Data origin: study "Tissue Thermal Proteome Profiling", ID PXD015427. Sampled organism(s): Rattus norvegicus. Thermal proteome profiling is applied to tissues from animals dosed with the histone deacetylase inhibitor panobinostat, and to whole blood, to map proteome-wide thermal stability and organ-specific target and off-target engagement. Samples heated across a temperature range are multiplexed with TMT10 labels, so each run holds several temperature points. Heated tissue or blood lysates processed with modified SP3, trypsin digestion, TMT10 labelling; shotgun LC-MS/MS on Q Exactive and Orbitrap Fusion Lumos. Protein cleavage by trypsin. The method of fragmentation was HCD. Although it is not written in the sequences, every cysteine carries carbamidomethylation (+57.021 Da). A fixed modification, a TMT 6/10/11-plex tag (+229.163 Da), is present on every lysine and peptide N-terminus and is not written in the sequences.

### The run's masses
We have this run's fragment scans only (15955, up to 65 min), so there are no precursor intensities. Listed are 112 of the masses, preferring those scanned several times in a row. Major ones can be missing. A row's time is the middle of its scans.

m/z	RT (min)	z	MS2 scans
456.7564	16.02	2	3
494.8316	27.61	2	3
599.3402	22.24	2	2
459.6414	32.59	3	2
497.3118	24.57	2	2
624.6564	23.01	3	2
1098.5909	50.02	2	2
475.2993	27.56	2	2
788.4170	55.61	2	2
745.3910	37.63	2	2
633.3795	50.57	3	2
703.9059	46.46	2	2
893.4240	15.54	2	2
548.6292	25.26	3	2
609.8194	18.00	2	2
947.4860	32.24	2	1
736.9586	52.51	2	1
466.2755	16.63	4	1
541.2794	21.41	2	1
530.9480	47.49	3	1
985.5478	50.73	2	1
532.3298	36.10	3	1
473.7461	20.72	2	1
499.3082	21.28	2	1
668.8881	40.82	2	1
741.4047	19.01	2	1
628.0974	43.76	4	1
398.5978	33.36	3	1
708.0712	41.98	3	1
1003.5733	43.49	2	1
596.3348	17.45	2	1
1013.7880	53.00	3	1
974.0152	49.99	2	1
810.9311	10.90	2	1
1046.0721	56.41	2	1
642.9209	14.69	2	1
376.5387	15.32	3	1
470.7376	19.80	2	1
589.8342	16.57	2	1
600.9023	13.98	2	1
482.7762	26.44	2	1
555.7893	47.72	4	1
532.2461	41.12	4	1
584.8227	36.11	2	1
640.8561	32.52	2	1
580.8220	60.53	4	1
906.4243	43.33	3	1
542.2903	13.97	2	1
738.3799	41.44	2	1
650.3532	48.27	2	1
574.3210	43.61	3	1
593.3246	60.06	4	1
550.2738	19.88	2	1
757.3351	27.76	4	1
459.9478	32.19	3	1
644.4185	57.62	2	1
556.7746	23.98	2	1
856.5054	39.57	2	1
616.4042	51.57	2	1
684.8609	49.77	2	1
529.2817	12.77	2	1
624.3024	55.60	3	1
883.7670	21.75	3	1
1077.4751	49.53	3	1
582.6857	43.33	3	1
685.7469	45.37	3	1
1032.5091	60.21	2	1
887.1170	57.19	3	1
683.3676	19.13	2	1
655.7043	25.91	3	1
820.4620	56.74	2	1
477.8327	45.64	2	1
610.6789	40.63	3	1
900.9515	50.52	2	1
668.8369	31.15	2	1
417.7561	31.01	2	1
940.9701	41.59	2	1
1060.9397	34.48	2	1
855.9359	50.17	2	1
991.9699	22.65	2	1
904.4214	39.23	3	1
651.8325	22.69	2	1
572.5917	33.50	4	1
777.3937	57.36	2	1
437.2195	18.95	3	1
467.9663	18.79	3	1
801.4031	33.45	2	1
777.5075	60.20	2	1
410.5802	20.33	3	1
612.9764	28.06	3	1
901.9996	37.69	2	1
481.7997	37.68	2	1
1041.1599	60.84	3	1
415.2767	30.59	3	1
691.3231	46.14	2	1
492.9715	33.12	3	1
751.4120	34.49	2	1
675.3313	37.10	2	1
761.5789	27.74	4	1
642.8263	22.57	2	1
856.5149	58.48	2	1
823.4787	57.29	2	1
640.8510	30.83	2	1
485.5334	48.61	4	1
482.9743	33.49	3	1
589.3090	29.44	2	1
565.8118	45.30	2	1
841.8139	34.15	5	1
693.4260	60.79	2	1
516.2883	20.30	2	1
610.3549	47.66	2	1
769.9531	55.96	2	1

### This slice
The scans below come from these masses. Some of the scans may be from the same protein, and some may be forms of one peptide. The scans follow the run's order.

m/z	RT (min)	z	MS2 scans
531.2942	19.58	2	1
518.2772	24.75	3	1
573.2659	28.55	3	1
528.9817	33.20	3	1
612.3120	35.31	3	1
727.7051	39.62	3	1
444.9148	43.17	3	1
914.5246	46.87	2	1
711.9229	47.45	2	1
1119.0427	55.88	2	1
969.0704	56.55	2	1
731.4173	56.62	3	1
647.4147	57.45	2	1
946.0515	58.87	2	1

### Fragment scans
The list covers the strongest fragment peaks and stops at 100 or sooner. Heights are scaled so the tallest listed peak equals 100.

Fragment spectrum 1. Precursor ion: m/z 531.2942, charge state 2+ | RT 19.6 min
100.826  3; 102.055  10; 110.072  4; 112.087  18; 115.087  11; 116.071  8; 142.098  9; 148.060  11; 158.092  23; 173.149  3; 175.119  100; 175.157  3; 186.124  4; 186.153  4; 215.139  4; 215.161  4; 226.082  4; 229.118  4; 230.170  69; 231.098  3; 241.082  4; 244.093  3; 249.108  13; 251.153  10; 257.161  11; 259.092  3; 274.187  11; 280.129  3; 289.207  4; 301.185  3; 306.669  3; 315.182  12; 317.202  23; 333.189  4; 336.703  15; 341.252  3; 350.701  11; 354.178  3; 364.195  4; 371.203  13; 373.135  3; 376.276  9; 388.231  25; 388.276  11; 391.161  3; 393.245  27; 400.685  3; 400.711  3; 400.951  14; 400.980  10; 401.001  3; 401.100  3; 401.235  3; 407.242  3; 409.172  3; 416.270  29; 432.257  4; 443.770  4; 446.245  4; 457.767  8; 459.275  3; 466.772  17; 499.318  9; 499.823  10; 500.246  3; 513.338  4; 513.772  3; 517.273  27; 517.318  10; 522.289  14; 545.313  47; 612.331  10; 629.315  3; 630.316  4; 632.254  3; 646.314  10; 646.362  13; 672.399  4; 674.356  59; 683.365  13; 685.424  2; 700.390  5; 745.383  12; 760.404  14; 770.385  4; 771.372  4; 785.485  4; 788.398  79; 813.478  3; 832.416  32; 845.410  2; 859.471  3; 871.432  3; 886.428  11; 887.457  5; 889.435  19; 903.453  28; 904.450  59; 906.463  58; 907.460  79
Likeliest peptide: SVEENVR
Est. probability: 99%
Assignments: 102.06 (immonium E), 112.09 (immonium R-17), 158.09 (y1-17), 175.12 (y1), 226.08 (int. EN-18), 229.12 (int. VE), 230.17 (cleaved tag), 231.10 (int. EE-28), 241.08 (int. EE-18), 244.09 (int. EN), 257.16 (y2-17), 259.09 (int. EE), 274.19 (y2), 289.21 (a1), 317.20 (b1), 364.20 (y6-18^2+), 371.20 (y3-17), 373.14 (int. EEN), 388.23 (y3), 388.28 (a2), 416.27 (b2), 500.25 (y4-17), 517.27 (y4), 517.32 (a3), 522.29 (precursor-18^2+), 545.31 (b3), 646.31 (y5), 646.36 (a4), 674.36 (b4), 745.38 (y6), 760.40 (a5), 770.39 (b5-18), 771.37 (b5-17), 788.40 (b5)

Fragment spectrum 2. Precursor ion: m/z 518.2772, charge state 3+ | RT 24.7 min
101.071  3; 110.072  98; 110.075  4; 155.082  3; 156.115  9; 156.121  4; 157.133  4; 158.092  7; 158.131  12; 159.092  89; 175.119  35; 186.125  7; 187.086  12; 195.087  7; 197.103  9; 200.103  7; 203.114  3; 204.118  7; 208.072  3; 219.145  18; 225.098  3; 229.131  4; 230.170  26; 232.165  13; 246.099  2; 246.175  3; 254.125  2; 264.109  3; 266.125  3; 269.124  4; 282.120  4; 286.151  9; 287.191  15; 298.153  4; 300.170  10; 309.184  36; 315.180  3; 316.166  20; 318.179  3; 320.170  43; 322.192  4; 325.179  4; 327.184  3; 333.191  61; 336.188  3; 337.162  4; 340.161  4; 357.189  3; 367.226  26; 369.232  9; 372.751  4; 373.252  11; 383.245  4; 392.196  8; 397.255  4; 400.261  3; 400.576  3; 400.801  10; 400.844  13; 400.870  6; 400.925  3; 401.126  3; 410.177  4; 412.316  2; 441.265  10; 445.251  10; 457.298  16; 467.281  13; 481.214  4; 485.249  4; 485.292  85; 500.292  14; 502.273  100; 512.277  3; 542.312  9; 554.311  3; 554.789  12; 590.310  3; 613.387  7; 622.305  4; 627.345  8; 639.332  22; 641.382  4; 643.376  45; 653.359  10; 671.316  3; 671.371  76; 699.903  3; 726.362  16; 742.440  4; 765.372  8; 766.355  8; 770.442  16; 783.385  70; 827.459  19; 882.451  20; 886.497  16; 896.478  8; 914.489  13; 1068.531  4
Likeliest peptide: GPTWVGSHGAAQR
Est. probability: 99%
Assignments: 101.07 (immonium Q), 110.07 (immonium H), 158.09 (y1-17), 159.09 (immonium W), 175.12 (y1), 195.09 (int. HG), 197.10 (int. SH-28), 200.10 (int. AQ), 225.10 (int. SH), 230.17 (cleaved tag), 264.11 (int. GSH-18), 266.13 (int. HGA), 282.12 (int. GSH), 286.15 (y2-17), 287.19 (b1), 320.17 (y6^2+), 337.16 (int. HGAA), 357.19 (y3-17), 392.20 (y8^2+), 445.25 (y4), 457.30 (a3), 467.28 (b3-18), 485.25 (y5-17), 485.29 (b3), 502.27 (y5), 512.28 (precursor-18^3+), 554.79 (b9^2+), 590.31 (b10^2+), 622.31 (y6-17), 639.33 (y6), 643.38 (a4), 653.36 (b4-18), 671.37 (b4), 726.36 (y7), 742.44 (a5), 765.37 (y8-18), 766.36 (y8-17), 770.44 (b5), 783.39 (y8), 827.46 (b6), 882.45 (y9), 886.50 (a7), 896.48 (b7-18), 914.49 (b7), 1068.53 (y10)

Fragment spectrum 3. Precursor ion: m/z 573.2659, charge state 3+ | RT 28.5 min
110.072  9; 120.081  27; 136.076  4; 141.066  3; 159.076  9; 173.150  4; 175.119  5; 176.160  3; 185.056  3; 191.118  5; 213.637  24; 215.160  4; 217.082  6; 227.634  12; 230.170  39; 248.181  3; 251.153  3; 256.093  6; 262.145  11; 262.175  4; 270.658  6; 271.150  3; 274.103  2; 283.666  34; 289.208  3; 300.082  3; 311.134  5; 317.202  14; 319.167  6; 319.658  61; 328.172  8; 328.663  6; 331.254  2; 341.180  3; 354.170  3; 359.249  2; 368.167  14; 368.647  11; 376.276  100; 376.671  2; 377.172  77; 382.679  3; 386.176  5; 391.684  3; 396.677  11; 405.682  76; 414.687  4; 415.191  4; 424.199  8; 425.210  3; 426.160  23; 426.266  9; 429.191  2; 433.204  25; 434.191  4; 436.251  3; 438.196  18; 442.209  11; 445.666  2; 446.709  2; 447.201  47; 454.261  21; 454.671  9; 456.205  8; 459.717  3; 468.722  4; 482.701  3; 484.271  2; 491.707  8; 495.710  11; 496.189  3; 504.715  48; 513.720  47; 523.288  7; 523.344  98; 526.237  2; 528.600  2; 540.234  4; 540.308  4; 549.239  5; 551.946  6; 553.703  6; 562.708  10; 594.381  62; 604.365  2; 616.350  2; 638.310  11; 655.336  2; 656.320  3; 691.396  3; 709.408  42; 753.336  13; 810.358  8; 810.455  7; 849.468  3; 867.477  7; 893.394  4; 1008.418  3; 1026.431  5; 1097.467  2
Likeliest peptide: no confident match

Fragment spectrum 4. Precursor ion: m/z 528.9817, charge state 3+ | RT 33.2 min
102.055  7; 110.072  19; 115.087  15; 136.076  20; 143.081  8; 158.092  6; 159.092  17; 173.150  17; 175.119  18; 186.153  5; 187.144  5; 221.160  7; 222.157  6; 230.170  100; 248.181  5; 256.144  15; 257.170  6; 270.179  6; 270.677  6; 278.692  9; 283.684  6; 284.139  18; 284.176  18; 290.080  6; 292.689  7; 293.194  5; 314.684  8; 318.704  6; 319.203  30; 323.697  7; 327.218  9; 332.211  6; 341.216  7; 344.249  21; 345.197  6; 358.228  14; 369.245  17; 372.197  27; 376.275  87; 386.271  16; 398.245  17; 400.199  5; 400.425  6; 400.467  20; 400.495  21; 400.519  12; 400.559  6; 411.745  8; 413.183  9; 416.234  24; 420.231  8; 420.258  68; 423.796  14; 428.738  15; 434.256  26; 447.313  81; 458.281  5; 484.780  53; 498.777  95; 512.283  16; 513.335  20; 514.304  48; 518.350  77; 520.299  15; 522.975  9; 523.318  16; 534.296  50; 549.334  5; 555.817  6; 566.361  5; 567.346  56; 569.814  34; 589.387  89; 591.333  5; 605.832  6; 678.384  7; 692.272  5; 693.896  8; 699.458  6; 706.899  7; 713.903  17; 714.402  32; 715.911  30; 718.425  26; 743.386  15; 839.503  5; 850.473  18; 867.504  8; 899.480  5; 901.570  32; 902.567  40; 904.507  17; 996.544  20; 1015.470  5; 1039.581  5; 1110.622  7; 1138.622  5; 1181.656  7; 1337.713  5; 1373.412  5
Likeliest peptide: RPTPWEAAAK
Est. probability: 99%
Assignments: 102.06 (immonium E), 115.09 (int. AA-28), 143.08 (int. AA), 159.09 (immonium W), 230.17 (cleaved tag), 256.14 (int. PW-28), 283.68 (b3-18^2+), 284.14 (int. PW), 284.18 (b3-17^2+), 292.69 (b3^2+), 332.21 (b4-18^2+), 341.22 (b4^2+), 376.28 (y1), 386.27 (b1), 400.56 (y9^3+), 413.18 (int. PWE), 434.26 (b5^2+), 447.31 (y2), 498.78 (b6^2+), 518.35 (y3), 522.98 (precursor-18^3+), 534.30 (b7^2+), 566.36 (b3-18), 567.35 (b3-17), 569.81 (b8^2+), 589.39 (y4), 591.33 (y9-18^2+), 718.43 (y5), 839.50 (a5), 850.47 (b5-17), 867.50 (b5), 904.51 (y6), 996.54 (b6), 1110.62 (a8), 1138.62 (b8), 1181.66 (y9-18)

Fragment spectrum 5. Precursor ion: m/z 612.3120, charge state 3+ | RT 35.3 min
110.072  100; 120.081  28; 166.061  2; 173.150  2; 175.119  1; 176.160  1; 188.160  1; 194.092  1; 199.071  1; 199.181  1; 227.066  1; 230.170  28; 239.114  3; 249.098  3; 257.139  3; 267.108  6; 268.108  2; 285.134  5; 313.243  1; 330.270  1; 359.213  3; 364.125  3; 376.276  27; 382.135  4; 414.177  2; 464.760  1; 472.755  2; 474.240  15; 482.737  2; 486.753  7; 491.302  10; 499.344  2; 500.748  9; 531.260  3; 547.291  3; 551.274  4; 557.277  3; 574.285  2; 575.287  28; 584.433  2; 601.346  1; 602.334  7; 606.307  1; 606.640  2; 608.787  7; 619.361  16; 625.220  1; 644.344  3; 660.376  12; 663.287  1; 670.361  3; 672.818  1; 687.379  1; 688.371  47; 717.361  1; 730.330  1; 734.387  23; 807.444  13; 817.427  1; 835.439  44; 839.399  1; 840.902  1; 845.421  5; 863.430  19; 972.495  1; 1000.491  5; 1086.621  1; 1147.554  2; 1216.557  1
Likeliest peptide: EDTLFHEDQDK
Est. probability: 99%
Assignments: 110.07 (immonium H), 120.08 (immonium F), 230.17 (cleaved tag), 239.11 (int. HE-28), 249.10 (int. HE-18), 257.14 (int. FH-28), 267.11 (int. HE), 285.13 (int. FH), 359.21 (b1), 364.13 (int. HED-18), 376.28 (y1), 382.14 (int. HED), 414.18 (int. FHE), 474.24 (b2), 486.75 (b6^2+), 491.30 (y2), 500.75 (y6^2+), 547.29 (a3), 551.27 (b7^2+), 557.28 (b3-18), 574.29 (y7^2+), 575.29 (b3), 601.35 (y3-18), 602.33 (y3-17), 606.31 (precursor-18^3+), 606.64 (precursor-17^3+), 608.79 (b8^2+), 619.36 (y3), 660.38 (a4), 670.36 (b4-18), 672.82 (b9^2+), 688.37 (b4), 717.36 (y4-17), 730.33 (b10^2+), 734.39 (y4), 807.44 (a5), 817.43 (b5-18), 835.44 (b5), 845.42 (y5-18), 863.43 (y5), 972.50 (b6), 1000.49 (y6), 1147.55 (y7), 1216.56 (b8)

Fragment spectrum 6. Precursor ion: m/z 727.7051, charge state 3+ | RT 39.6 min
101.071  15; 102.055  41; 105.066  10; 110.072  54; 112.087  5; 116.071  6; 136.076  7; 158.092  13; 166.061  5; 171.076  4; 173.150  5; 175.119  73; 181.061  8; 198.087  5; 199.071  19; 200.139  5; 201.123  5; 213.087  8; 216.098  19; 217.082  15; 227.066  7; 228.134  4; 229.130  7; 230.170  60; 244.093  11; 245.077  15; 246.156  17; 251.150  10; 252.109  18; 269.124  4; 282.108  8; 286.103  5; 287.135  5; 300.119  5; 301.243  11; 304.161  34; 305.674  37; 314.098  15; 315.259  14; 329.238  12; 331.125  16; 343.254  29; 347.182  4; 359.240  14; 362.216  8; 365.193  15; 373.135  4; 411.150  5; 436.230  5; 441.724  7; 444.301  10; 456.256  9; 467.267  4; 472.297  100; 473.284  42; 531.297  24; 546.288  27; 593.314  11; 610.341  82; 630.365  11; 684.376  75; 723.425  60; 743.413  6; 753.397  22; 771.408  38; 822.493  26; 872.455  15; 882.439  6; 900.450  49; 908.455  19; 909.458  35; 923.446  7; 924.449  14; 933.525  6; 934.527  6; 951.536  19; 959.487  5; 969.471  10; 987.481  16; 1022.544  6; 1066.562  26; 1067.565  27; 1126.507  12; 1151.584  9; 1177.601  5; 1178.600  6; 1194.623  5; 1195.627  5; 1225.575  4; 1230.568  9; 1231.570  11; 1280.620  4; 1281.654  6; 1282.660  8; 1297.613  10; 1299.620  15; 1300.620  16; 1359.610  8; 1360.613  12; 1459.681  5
Likeliest peptide: IEPDSESQDEVIHNIAR
Est. probability: 99%
Assignments: 101.07 (immonium Q), 102.06 (immonium E), 110.07 (immonium H), 112.09 (immonium R-17), 158.09 (y1-17), 175.12 (y1), 198.09 (int. SQ-18), 199.07 (int. SE-18), 200.14 (int. NI-28), 213.09 (int. PD), 216.10 (int. SQ), 217.08 (int. SE), 227.07 (int. DE-18), 228.13 (int. NI), 229.13 (y2-17), 230.17 (cleaved tag), 244.09 (int. QD), 245.08 (int. DE), 246.16 (y2), 251.15 (int. IH), 252.11 (int. HN), 282.11 (int. PDS-18), 300.12 (int. PDS), 305.67 (y5^2+), 315.26 (a1), 331.13 (int. SQD), 343.25 (b1), 359.24 (y3), 362.22 (y6^2+), 365.19 (int. IHN), 373.14 (int. QDE), 436.23 (int. HNIA), 444.30 (a2), 456.26 (y4-17), 467.27 (y8-18^2+), 472.30 (b2), 473.28 (y4), 593.31 (y5-17), 610.34 (y5), 684.38 (b4), 723.43 (y6), 743.41 (a5), 753.40 (b5-18), 771.41 (b5), 822.49 (y7), 872.46 (a6), 882.44 (b6-18), 900.45 (b6), 933.53 (y8-18), 934.53 (y8-18 isotope), 951.54 (y8), 959.49 (a7), 969.47 (b7-18), 987.48 (b7), 1066.56 (y9), 1067.57 (y9 isotope), 1177.60 (y10-17), 1178.60 (y10-17 isotope), 1194.62 (y10), 1195.63 (y10 isotope), 1230.57 (b9), 1231.57 (b9 isotope), 1281.65 (y11), 1282.66 (y11 isotope), 1359.61 (b10), 1360.61 (b10 isotope)

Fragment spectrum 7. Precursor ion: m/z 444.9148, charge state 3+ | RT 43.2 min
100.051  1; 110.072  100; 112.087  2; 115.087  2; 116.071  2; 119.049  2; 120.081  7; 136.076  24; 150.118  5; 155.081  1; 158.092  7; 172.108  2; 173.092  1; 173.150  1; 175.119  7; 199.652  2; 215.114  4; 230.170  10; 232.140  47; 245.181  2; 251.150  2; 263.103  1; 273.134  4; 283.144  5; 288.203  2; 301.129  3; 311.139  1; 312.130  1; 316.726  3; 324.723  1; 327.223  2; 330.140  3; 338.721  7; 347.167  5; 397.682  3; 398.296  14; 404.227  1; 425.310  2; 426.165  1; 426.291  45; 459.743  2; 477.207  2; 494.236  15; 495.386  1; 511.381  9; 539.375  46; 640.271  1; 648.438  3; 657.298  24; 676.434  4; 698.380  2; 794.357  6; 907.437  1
Likeliest peptide: PVLHYFDGR
Est. probability: 99%
Assignments: 110.07 (immonium H), 112.09 (immonium R-17), 120.08 (immonium F), 136.08 (immonium Y), 158.09 (y1-17), 175.12 (y1), 215.11 (y2-17), 230.17 (cleaved tag), 232.14 (y2), 251.15 (int. LH), 263.10 (int. FD), 273.13 (int. HY-28), 283.14 (int. YF-28), 301.13 (int. HY), 311.14 (int. YF), 327.22 (b1), 330.14 (y3-17), 338.72 (b4^2+), 347.17 (y3), 397.68 (y6^2+), 398.30 (a2), 426.17 (int. YFD), 426.29 (b2), 477.21 (y4-17), 494.24 (y4), 511.38 (a3), 539.38 (b3), 640.27 (y5-17), 648.44 (a4), 657.30 (y5), 676.43 (b4), 794.36 (y6), 907.44 (y7)

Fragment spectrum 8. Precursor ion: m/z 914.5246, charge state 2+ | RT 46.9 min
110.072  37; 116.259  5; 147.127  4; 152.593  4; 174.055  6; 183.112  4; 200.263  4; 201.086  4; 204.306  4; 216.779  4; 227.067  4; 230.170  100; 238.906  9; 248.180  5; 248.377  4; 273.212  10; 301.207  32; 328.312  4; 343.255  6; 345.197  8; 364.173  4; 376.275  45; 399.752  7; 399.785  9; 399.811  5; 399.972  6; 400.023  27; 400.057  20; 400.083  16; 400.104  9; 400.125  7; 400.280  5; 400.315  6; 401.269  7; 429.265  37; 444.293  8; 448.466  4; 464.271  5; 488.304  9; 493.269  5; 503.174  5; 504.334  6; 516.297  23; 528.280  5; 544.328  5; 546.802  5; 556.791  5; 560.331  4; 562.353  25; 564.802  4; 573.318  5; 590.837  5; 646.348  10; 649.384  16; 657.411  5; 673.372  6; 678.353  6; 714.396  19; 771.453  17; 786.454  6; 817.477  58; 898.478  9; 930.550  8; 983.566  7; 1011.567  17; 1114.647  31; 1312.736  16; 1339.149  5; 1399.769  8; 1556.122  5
Likeliest peptide: AQSPTPSLPASWK
Est. probability: 99%
Assignments: 230.17 (cleaved tag), 273.21 (a1), 301.21 (b1), 376.28 (y1), 401.27 (a2), 429.27 (b2), 488.30 (a3), 516.30 (b3), 562.35 (y2), 649.38 (y3), 714.40 (b5), 817.48 (y5), 898.48 (b7), 930.55 (y6), 983.57 (a8), 1011.57 (b8), 1114.65 (y8), 1312.74 (y10), 1399.77 (y11)

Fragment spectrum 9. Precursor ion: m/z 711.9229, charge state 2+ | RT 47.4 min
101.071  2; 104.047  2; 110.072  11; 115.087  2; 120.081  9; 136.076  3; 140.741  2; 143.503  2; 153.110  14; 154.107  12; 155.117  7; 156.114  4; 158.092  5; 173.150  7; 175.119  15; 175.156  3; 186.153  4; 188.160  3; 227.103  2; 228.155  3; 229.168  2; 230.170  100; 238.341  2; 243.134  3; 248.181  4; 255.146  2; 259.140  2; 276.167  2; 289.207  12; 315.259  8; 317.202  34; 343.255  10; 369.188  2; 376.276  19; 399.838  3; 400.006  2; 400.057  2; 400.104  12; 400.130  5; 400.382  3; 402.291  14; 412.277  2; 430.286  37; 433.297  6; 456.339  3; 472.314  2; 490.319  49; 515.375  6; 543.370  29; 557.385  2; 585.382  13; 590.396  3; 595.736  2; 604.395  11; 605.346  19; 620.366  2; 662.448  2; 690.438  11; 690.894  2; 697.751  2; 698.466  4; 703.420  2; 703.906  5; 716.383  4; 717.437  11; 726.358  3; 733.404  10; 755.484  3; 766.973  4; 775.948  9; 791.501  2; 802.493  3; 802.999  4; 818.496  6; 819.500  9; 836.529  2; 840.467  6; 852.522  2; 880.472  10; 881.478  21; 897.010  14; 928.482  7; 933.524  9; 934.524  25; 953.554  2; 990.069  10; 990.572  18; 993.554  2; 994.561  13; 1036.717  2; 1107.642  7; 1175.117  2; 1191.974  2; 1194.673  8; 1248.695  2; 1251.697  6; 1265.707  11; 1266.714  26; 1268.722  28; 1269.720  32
Likeliest peptide: SLLFQDGGK
Est. probability: 99%
Assignments: 101.07 (immonium Q), 120.08 (immonium F), 230.17 (cleaved tag), 289.21 (a1), 317.20 (b1), 376.28 (y1), 402.29 (a2), 412.28 (b2-18), 430.29 (b2), 433.30 (y2), 490.32 (y3), 515.38 (a3), 543.37 (b3), 605.35 (y4), 662.45 (a4), 690.44 (b4), 716.38 (y5-17), 733.40 (y5), 818.50 (b5), 880.47 (y6), 933.52 (b6), 993.55 (y7)

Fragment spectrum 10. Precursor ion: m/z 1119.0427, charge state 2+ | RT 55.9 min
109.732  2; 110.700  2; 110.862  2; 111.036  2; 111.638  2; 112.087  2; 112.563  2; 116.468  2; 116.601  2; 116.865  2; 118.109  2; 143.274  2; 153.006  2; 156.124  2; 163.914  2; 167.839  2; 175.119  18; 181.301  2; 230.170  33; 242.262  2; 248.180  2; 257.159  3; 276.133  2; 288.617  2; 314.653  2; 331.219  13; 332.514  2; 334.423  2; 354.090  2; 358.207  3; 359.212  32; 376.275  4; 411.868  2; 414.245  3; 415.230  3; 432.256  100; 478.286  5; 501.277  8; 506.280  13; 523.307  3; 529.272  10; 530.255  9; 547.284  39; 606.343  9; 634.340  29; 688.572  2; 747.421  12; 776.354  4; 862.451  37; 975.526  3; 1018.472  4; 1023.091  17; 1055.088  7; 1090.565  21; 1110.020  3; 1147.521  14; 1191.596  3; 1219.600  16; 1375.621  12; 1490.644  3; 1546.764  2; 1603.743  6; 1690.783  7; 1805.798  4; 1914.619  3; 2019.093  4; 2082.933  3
Likeliest peptide: EFQLDLDEIENDN(deam)GTVR
Est. probability: 99%
Assignments: 112.09 (immonium R-17), 175.12 (y1), 230.17 (cleaved tag), 257.16 (y2-17), 276.13 (int. FQ), 331.22 (a1), 358.21 (y3-17), 359.21 (b1), 414.25 (y4-18), 415.23 (y4-17), 432.26 (y4), 478.29 (a2), 506.28 (b2), 529.27 (y5-18), 530.26 (y5-17), 547.28 (y5), 606.34 (a3), 634.34 (b3), 747.42 (b4), 776.35 (y7), 862.45 (b5), 975.53 (b6), 1018.47 (y9), 1090.57 (b7), 1110.02 (precursor-18^2+), 1147.52 (y10), 1219.60 (b8), 1375.62 (y12), 1490.64 (y13), 1603.74 (y14), 1690.78 (b12)

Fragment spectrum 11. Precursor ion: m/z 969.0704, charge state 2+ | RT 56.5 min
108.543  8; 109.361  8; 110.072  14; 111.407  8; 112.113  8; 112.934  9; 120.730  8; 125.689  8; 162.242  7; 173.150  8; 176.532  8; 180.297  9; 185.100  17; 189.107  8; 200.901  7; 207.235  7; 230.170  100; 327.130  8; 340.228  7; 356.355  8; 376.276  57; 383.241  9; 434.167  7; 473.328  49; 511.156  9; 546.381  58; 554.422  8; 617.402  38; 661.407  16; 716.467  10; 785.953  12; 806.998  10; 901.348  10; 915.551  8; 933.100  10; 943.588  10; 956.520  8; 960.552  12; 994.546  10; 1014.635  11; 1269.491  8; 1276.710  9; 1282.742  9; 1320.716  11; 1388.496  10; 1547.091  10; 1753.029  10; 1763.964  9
Likeliest peptide: no reliable match

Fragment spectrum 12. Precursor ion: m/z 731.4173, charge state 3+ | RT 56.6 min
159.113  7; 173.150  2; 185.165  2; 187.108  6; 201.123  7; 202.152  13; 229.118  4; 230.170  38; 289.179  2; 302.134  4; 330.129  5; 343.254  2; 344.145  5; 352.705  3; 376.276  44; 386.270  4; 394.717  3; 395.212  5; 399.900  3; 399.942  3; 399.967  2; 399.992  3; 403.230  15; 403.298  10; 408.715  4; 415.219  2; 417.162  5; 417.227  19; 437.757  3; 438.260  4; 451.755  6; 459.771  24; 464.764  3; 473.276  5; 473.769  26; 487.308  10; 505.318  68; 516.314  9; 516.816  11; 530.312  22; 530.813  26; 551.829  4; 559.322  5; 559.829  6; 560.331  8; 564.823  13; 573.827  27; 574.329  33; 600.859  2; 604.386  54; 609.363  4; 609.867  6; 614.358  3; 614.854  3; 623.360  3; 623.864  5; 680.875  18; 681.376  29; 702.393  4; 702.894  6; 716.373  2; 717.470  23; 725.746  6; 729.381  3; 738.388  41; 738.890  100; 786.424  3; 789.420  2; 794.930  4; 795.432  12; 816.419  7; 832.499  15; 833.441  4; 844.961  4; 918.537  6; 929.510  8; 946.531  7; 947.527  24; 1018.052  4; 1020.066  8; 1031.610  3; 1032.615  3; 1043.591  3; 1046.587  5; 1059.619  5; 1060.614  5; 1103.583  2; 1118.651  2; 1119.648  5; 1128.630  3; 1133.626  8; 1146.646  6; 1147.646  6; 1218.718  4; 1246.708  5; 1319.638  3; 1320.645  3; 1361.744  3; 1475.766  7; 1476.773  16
Likeliest peptide: RW(diox)QTLLSVDDLVEK
Est. probability: 85%
Assignments: 159.11 (int. SV-28), 187.11 (int. SV), 201.12 (int. LS), 229.12 (int. DL), 230.17 (cleaved tag), 302.13 (int. SVD), 330.13 (int. VDD), 344.15 (int. DDL), 376.28 (y1), 386.27 (b1), 408.72 (b4-17^2+), 415.22 (int. LSVD), 417.16 (int. SVDD), 417.23 (b4^2+), 464.76 (b5-18^2+), 473.77 (b5^2+), 487.31 (y2-18), 505.32 (y2), 530.31 (b6^2+), 530.81 (b6^2+ isotope), 564.82 (b7-18^2+), 573.83 (b7^2+), 574.33 (b7^2+ isotope), 604.39 (y3), 614.36 (b8-18^2+), 614.85 (b8-17^2+), 623.36 (b8^2+), 623.86 (y9^2+), 680.88 (b9^2+), 681.38 (b9^2+ isotope), 717.47 (y4), 725.75 (precursor-17^3+), 729.38 (b10-18^2+), 738.39 (b10^2+), 786.42 (b11-17^2+), 794.93 (b11^2+), 816.42 (b4-17), 832.50 (y5), 833.44 (b4), 918.54 (a5), 929.51 (b5-17), 946.53 (b5), 947.53 (y6), 1046.59 (y7), 1059.62 (b6), 1060.61 (b6 isotope), 1118.65 (a7), 1128.63 (b7-18), 1133.63 (y8), 1146.65 (b7), 1147.65 (b7 isotope), 1246.71 (y9), 1475.77 (b10)

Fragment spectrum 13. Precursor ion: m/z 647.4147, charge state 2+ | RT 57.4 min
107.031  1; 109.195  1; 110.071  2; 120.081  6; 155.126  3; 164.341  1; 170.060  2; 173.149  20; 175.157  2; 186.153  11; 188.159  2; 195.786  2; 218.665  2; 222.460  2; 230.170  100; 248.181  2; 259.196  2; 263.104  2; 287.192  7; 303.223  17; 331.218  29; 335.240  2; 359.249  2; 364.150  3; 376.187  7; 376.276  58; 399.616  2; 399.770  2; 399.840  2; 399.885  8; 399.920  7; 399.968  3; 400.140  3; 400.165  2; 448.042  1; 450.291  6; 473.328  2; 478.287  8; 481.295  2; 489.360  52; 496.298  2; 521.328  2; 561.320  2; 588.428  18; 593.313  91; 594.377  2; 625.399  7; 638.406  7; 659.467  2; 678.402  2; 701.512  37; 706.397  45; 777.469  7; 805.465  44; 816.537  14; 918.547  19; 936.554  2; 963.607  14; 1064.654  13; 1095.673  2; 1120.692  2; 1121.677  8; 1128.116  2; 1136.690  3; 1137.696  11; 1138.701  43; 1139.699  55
Likeliest peptide: TFDLVLK
Est. probability: 99%
Assignments: 120.08 (immonium F), 230.17 (cleaved tag), 263.10 (int. FD), 303.22 (a1), 331.22 (b1), 359.25 (y1-17), 376.19 (int. FDL), 376.28 (y1), 399.77 (y5-18^2+), 450.29 (a2), 478.29 (b2), 489.36 (y2), 588.43 (y3), 593.31 (b3), 638.41 (precursor-18^2+), 678.40 (a4), 701.51 (y4), 706.40 (b4), 777.47 (a5), 805.47 (b5), 816.54 (y5), 918.55 (b6), 963.61 (y6)

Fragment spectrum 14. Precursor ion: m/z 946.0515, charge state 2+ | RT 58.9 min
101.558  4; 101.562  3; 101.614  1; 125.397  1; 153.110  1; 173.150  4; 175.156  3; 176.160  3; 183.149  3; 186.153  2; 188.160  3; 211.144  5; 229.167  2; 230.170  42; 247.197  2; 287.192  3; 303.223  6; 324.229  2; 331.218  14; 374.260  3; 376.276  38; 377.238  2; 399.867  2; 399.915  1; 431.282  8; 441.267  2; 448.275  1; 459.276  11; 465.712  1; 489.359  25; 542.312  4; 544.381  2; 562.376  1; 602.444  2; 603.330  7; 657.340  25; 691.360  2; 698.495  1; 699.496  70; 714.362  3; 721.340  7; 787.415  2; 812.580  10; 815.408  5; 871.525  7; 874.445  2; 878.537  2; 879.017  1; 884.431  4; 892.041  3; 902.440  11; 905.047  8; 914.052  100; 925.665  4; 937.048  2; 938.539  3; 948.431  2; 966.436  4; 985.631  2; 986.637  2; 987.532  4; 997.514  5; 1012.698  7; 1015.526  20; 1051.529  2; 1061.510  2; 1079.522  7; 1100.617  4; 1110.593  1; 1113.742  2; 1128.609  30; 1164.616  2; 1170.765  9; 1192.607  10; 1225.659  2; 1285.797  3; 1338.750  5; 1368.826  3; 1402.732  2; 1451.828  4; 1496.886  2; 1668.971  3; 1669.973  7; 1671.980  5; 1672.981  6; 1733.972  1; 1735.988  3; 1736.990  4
Likeliest peptide: TQM(ox)DGTSLLPILK
Est. probability: 99%
Assignments: 230.17 (cleaved tag), 303.22 (a1), 324.23 (int. LLP), 331.22 (b1), 376.28 (y1), 431.28 (a2), 441.27 (b2-18), 459.28 (b2), 489.36 (y2), 542.31 (b3-64), 602.44 (y3), 657.34 (b4-64), 699.50 (y4), 714.36 (b5-64), 721.34 (b4), 812.58 (y5), 815.41 (b6-64), 902.44 (b7-64), 914.05 (precursor-64^2+), 925.67 (y6), 937.05 (precursor-18^2+), 948.43 (b7-18), 966.44 (b7), 1012.70 (y7), 1015.53 (b8-64), 1051.53 (a8), 1061.51 (b8-18), 1079.52 (b8), 1113.74 (y8), 1128.61 (b9-64), 1164.62 (a9), 1170.77 (y9), 1192.61 (b9), 1225.66 (b10-64), 1285.80 (y10), 1338.75 (b11-64), 1368.83 (y11-64), 1402.73 (b11), 1451.83 (b12-64), 1496.89 (y12-64)

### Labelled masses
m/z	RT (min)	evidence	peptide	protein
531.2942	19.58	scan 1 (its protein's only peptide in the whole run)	SVEENVR	Osmr (rests on one peptide)
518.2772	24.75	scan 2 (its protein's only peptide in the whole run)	GPTWVGSHGAAQR	Trip6 (rests on one peptide)
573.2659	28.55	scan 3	no label	-
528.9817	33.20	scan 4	RPTPWEAAAK	Synpo2
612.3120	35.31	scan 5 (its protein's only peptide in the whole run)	EDTLFHEDQDK	Serpina3n (rests on one peptide)
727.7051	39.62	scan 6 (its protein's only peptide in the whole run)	IEPDSESQDEVIHNIAR	Bid (rests on one peptide)
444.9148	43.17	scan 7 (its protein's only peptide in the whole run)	PVLHYFDGR	Gsta3 (or a close relative) (rests on one peptide)
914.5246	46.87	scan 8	AQSPTPSLPASWK	Synpo2
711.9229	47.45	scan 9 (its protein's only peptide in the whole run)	SLLFQDGGK	Csf2rb (rests on one peptide)
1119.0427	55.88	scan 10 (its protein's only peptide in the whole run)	EFQLDLDEIENDN(deam)GTVR	Ckap5 (rests on one peptide)
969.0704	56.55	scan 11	no label	-
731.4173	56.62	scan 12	RW(diox)QTLLSVDDLVEK	Gns
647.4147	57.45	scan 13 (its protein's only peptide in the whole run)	TFDLVLK	Dennd1b (rests on one peptide)
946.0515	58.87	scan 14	TQM(ox)DGTSLLPILK	Gns

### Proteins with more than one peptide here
- Scans 4 and 8: 2 peptides of Synaptopodin-2 (Synpo2, D4A702). These scans cover residues 898-910 and 1127-1136 of its 1262 residues.
- Scans 12 and 14: 2 peptides of N-acetylglucosamine-6-sulfatase (Gns, Q32KJ5). These scans cover residues 284-297 and 381-393 of its 544 residues.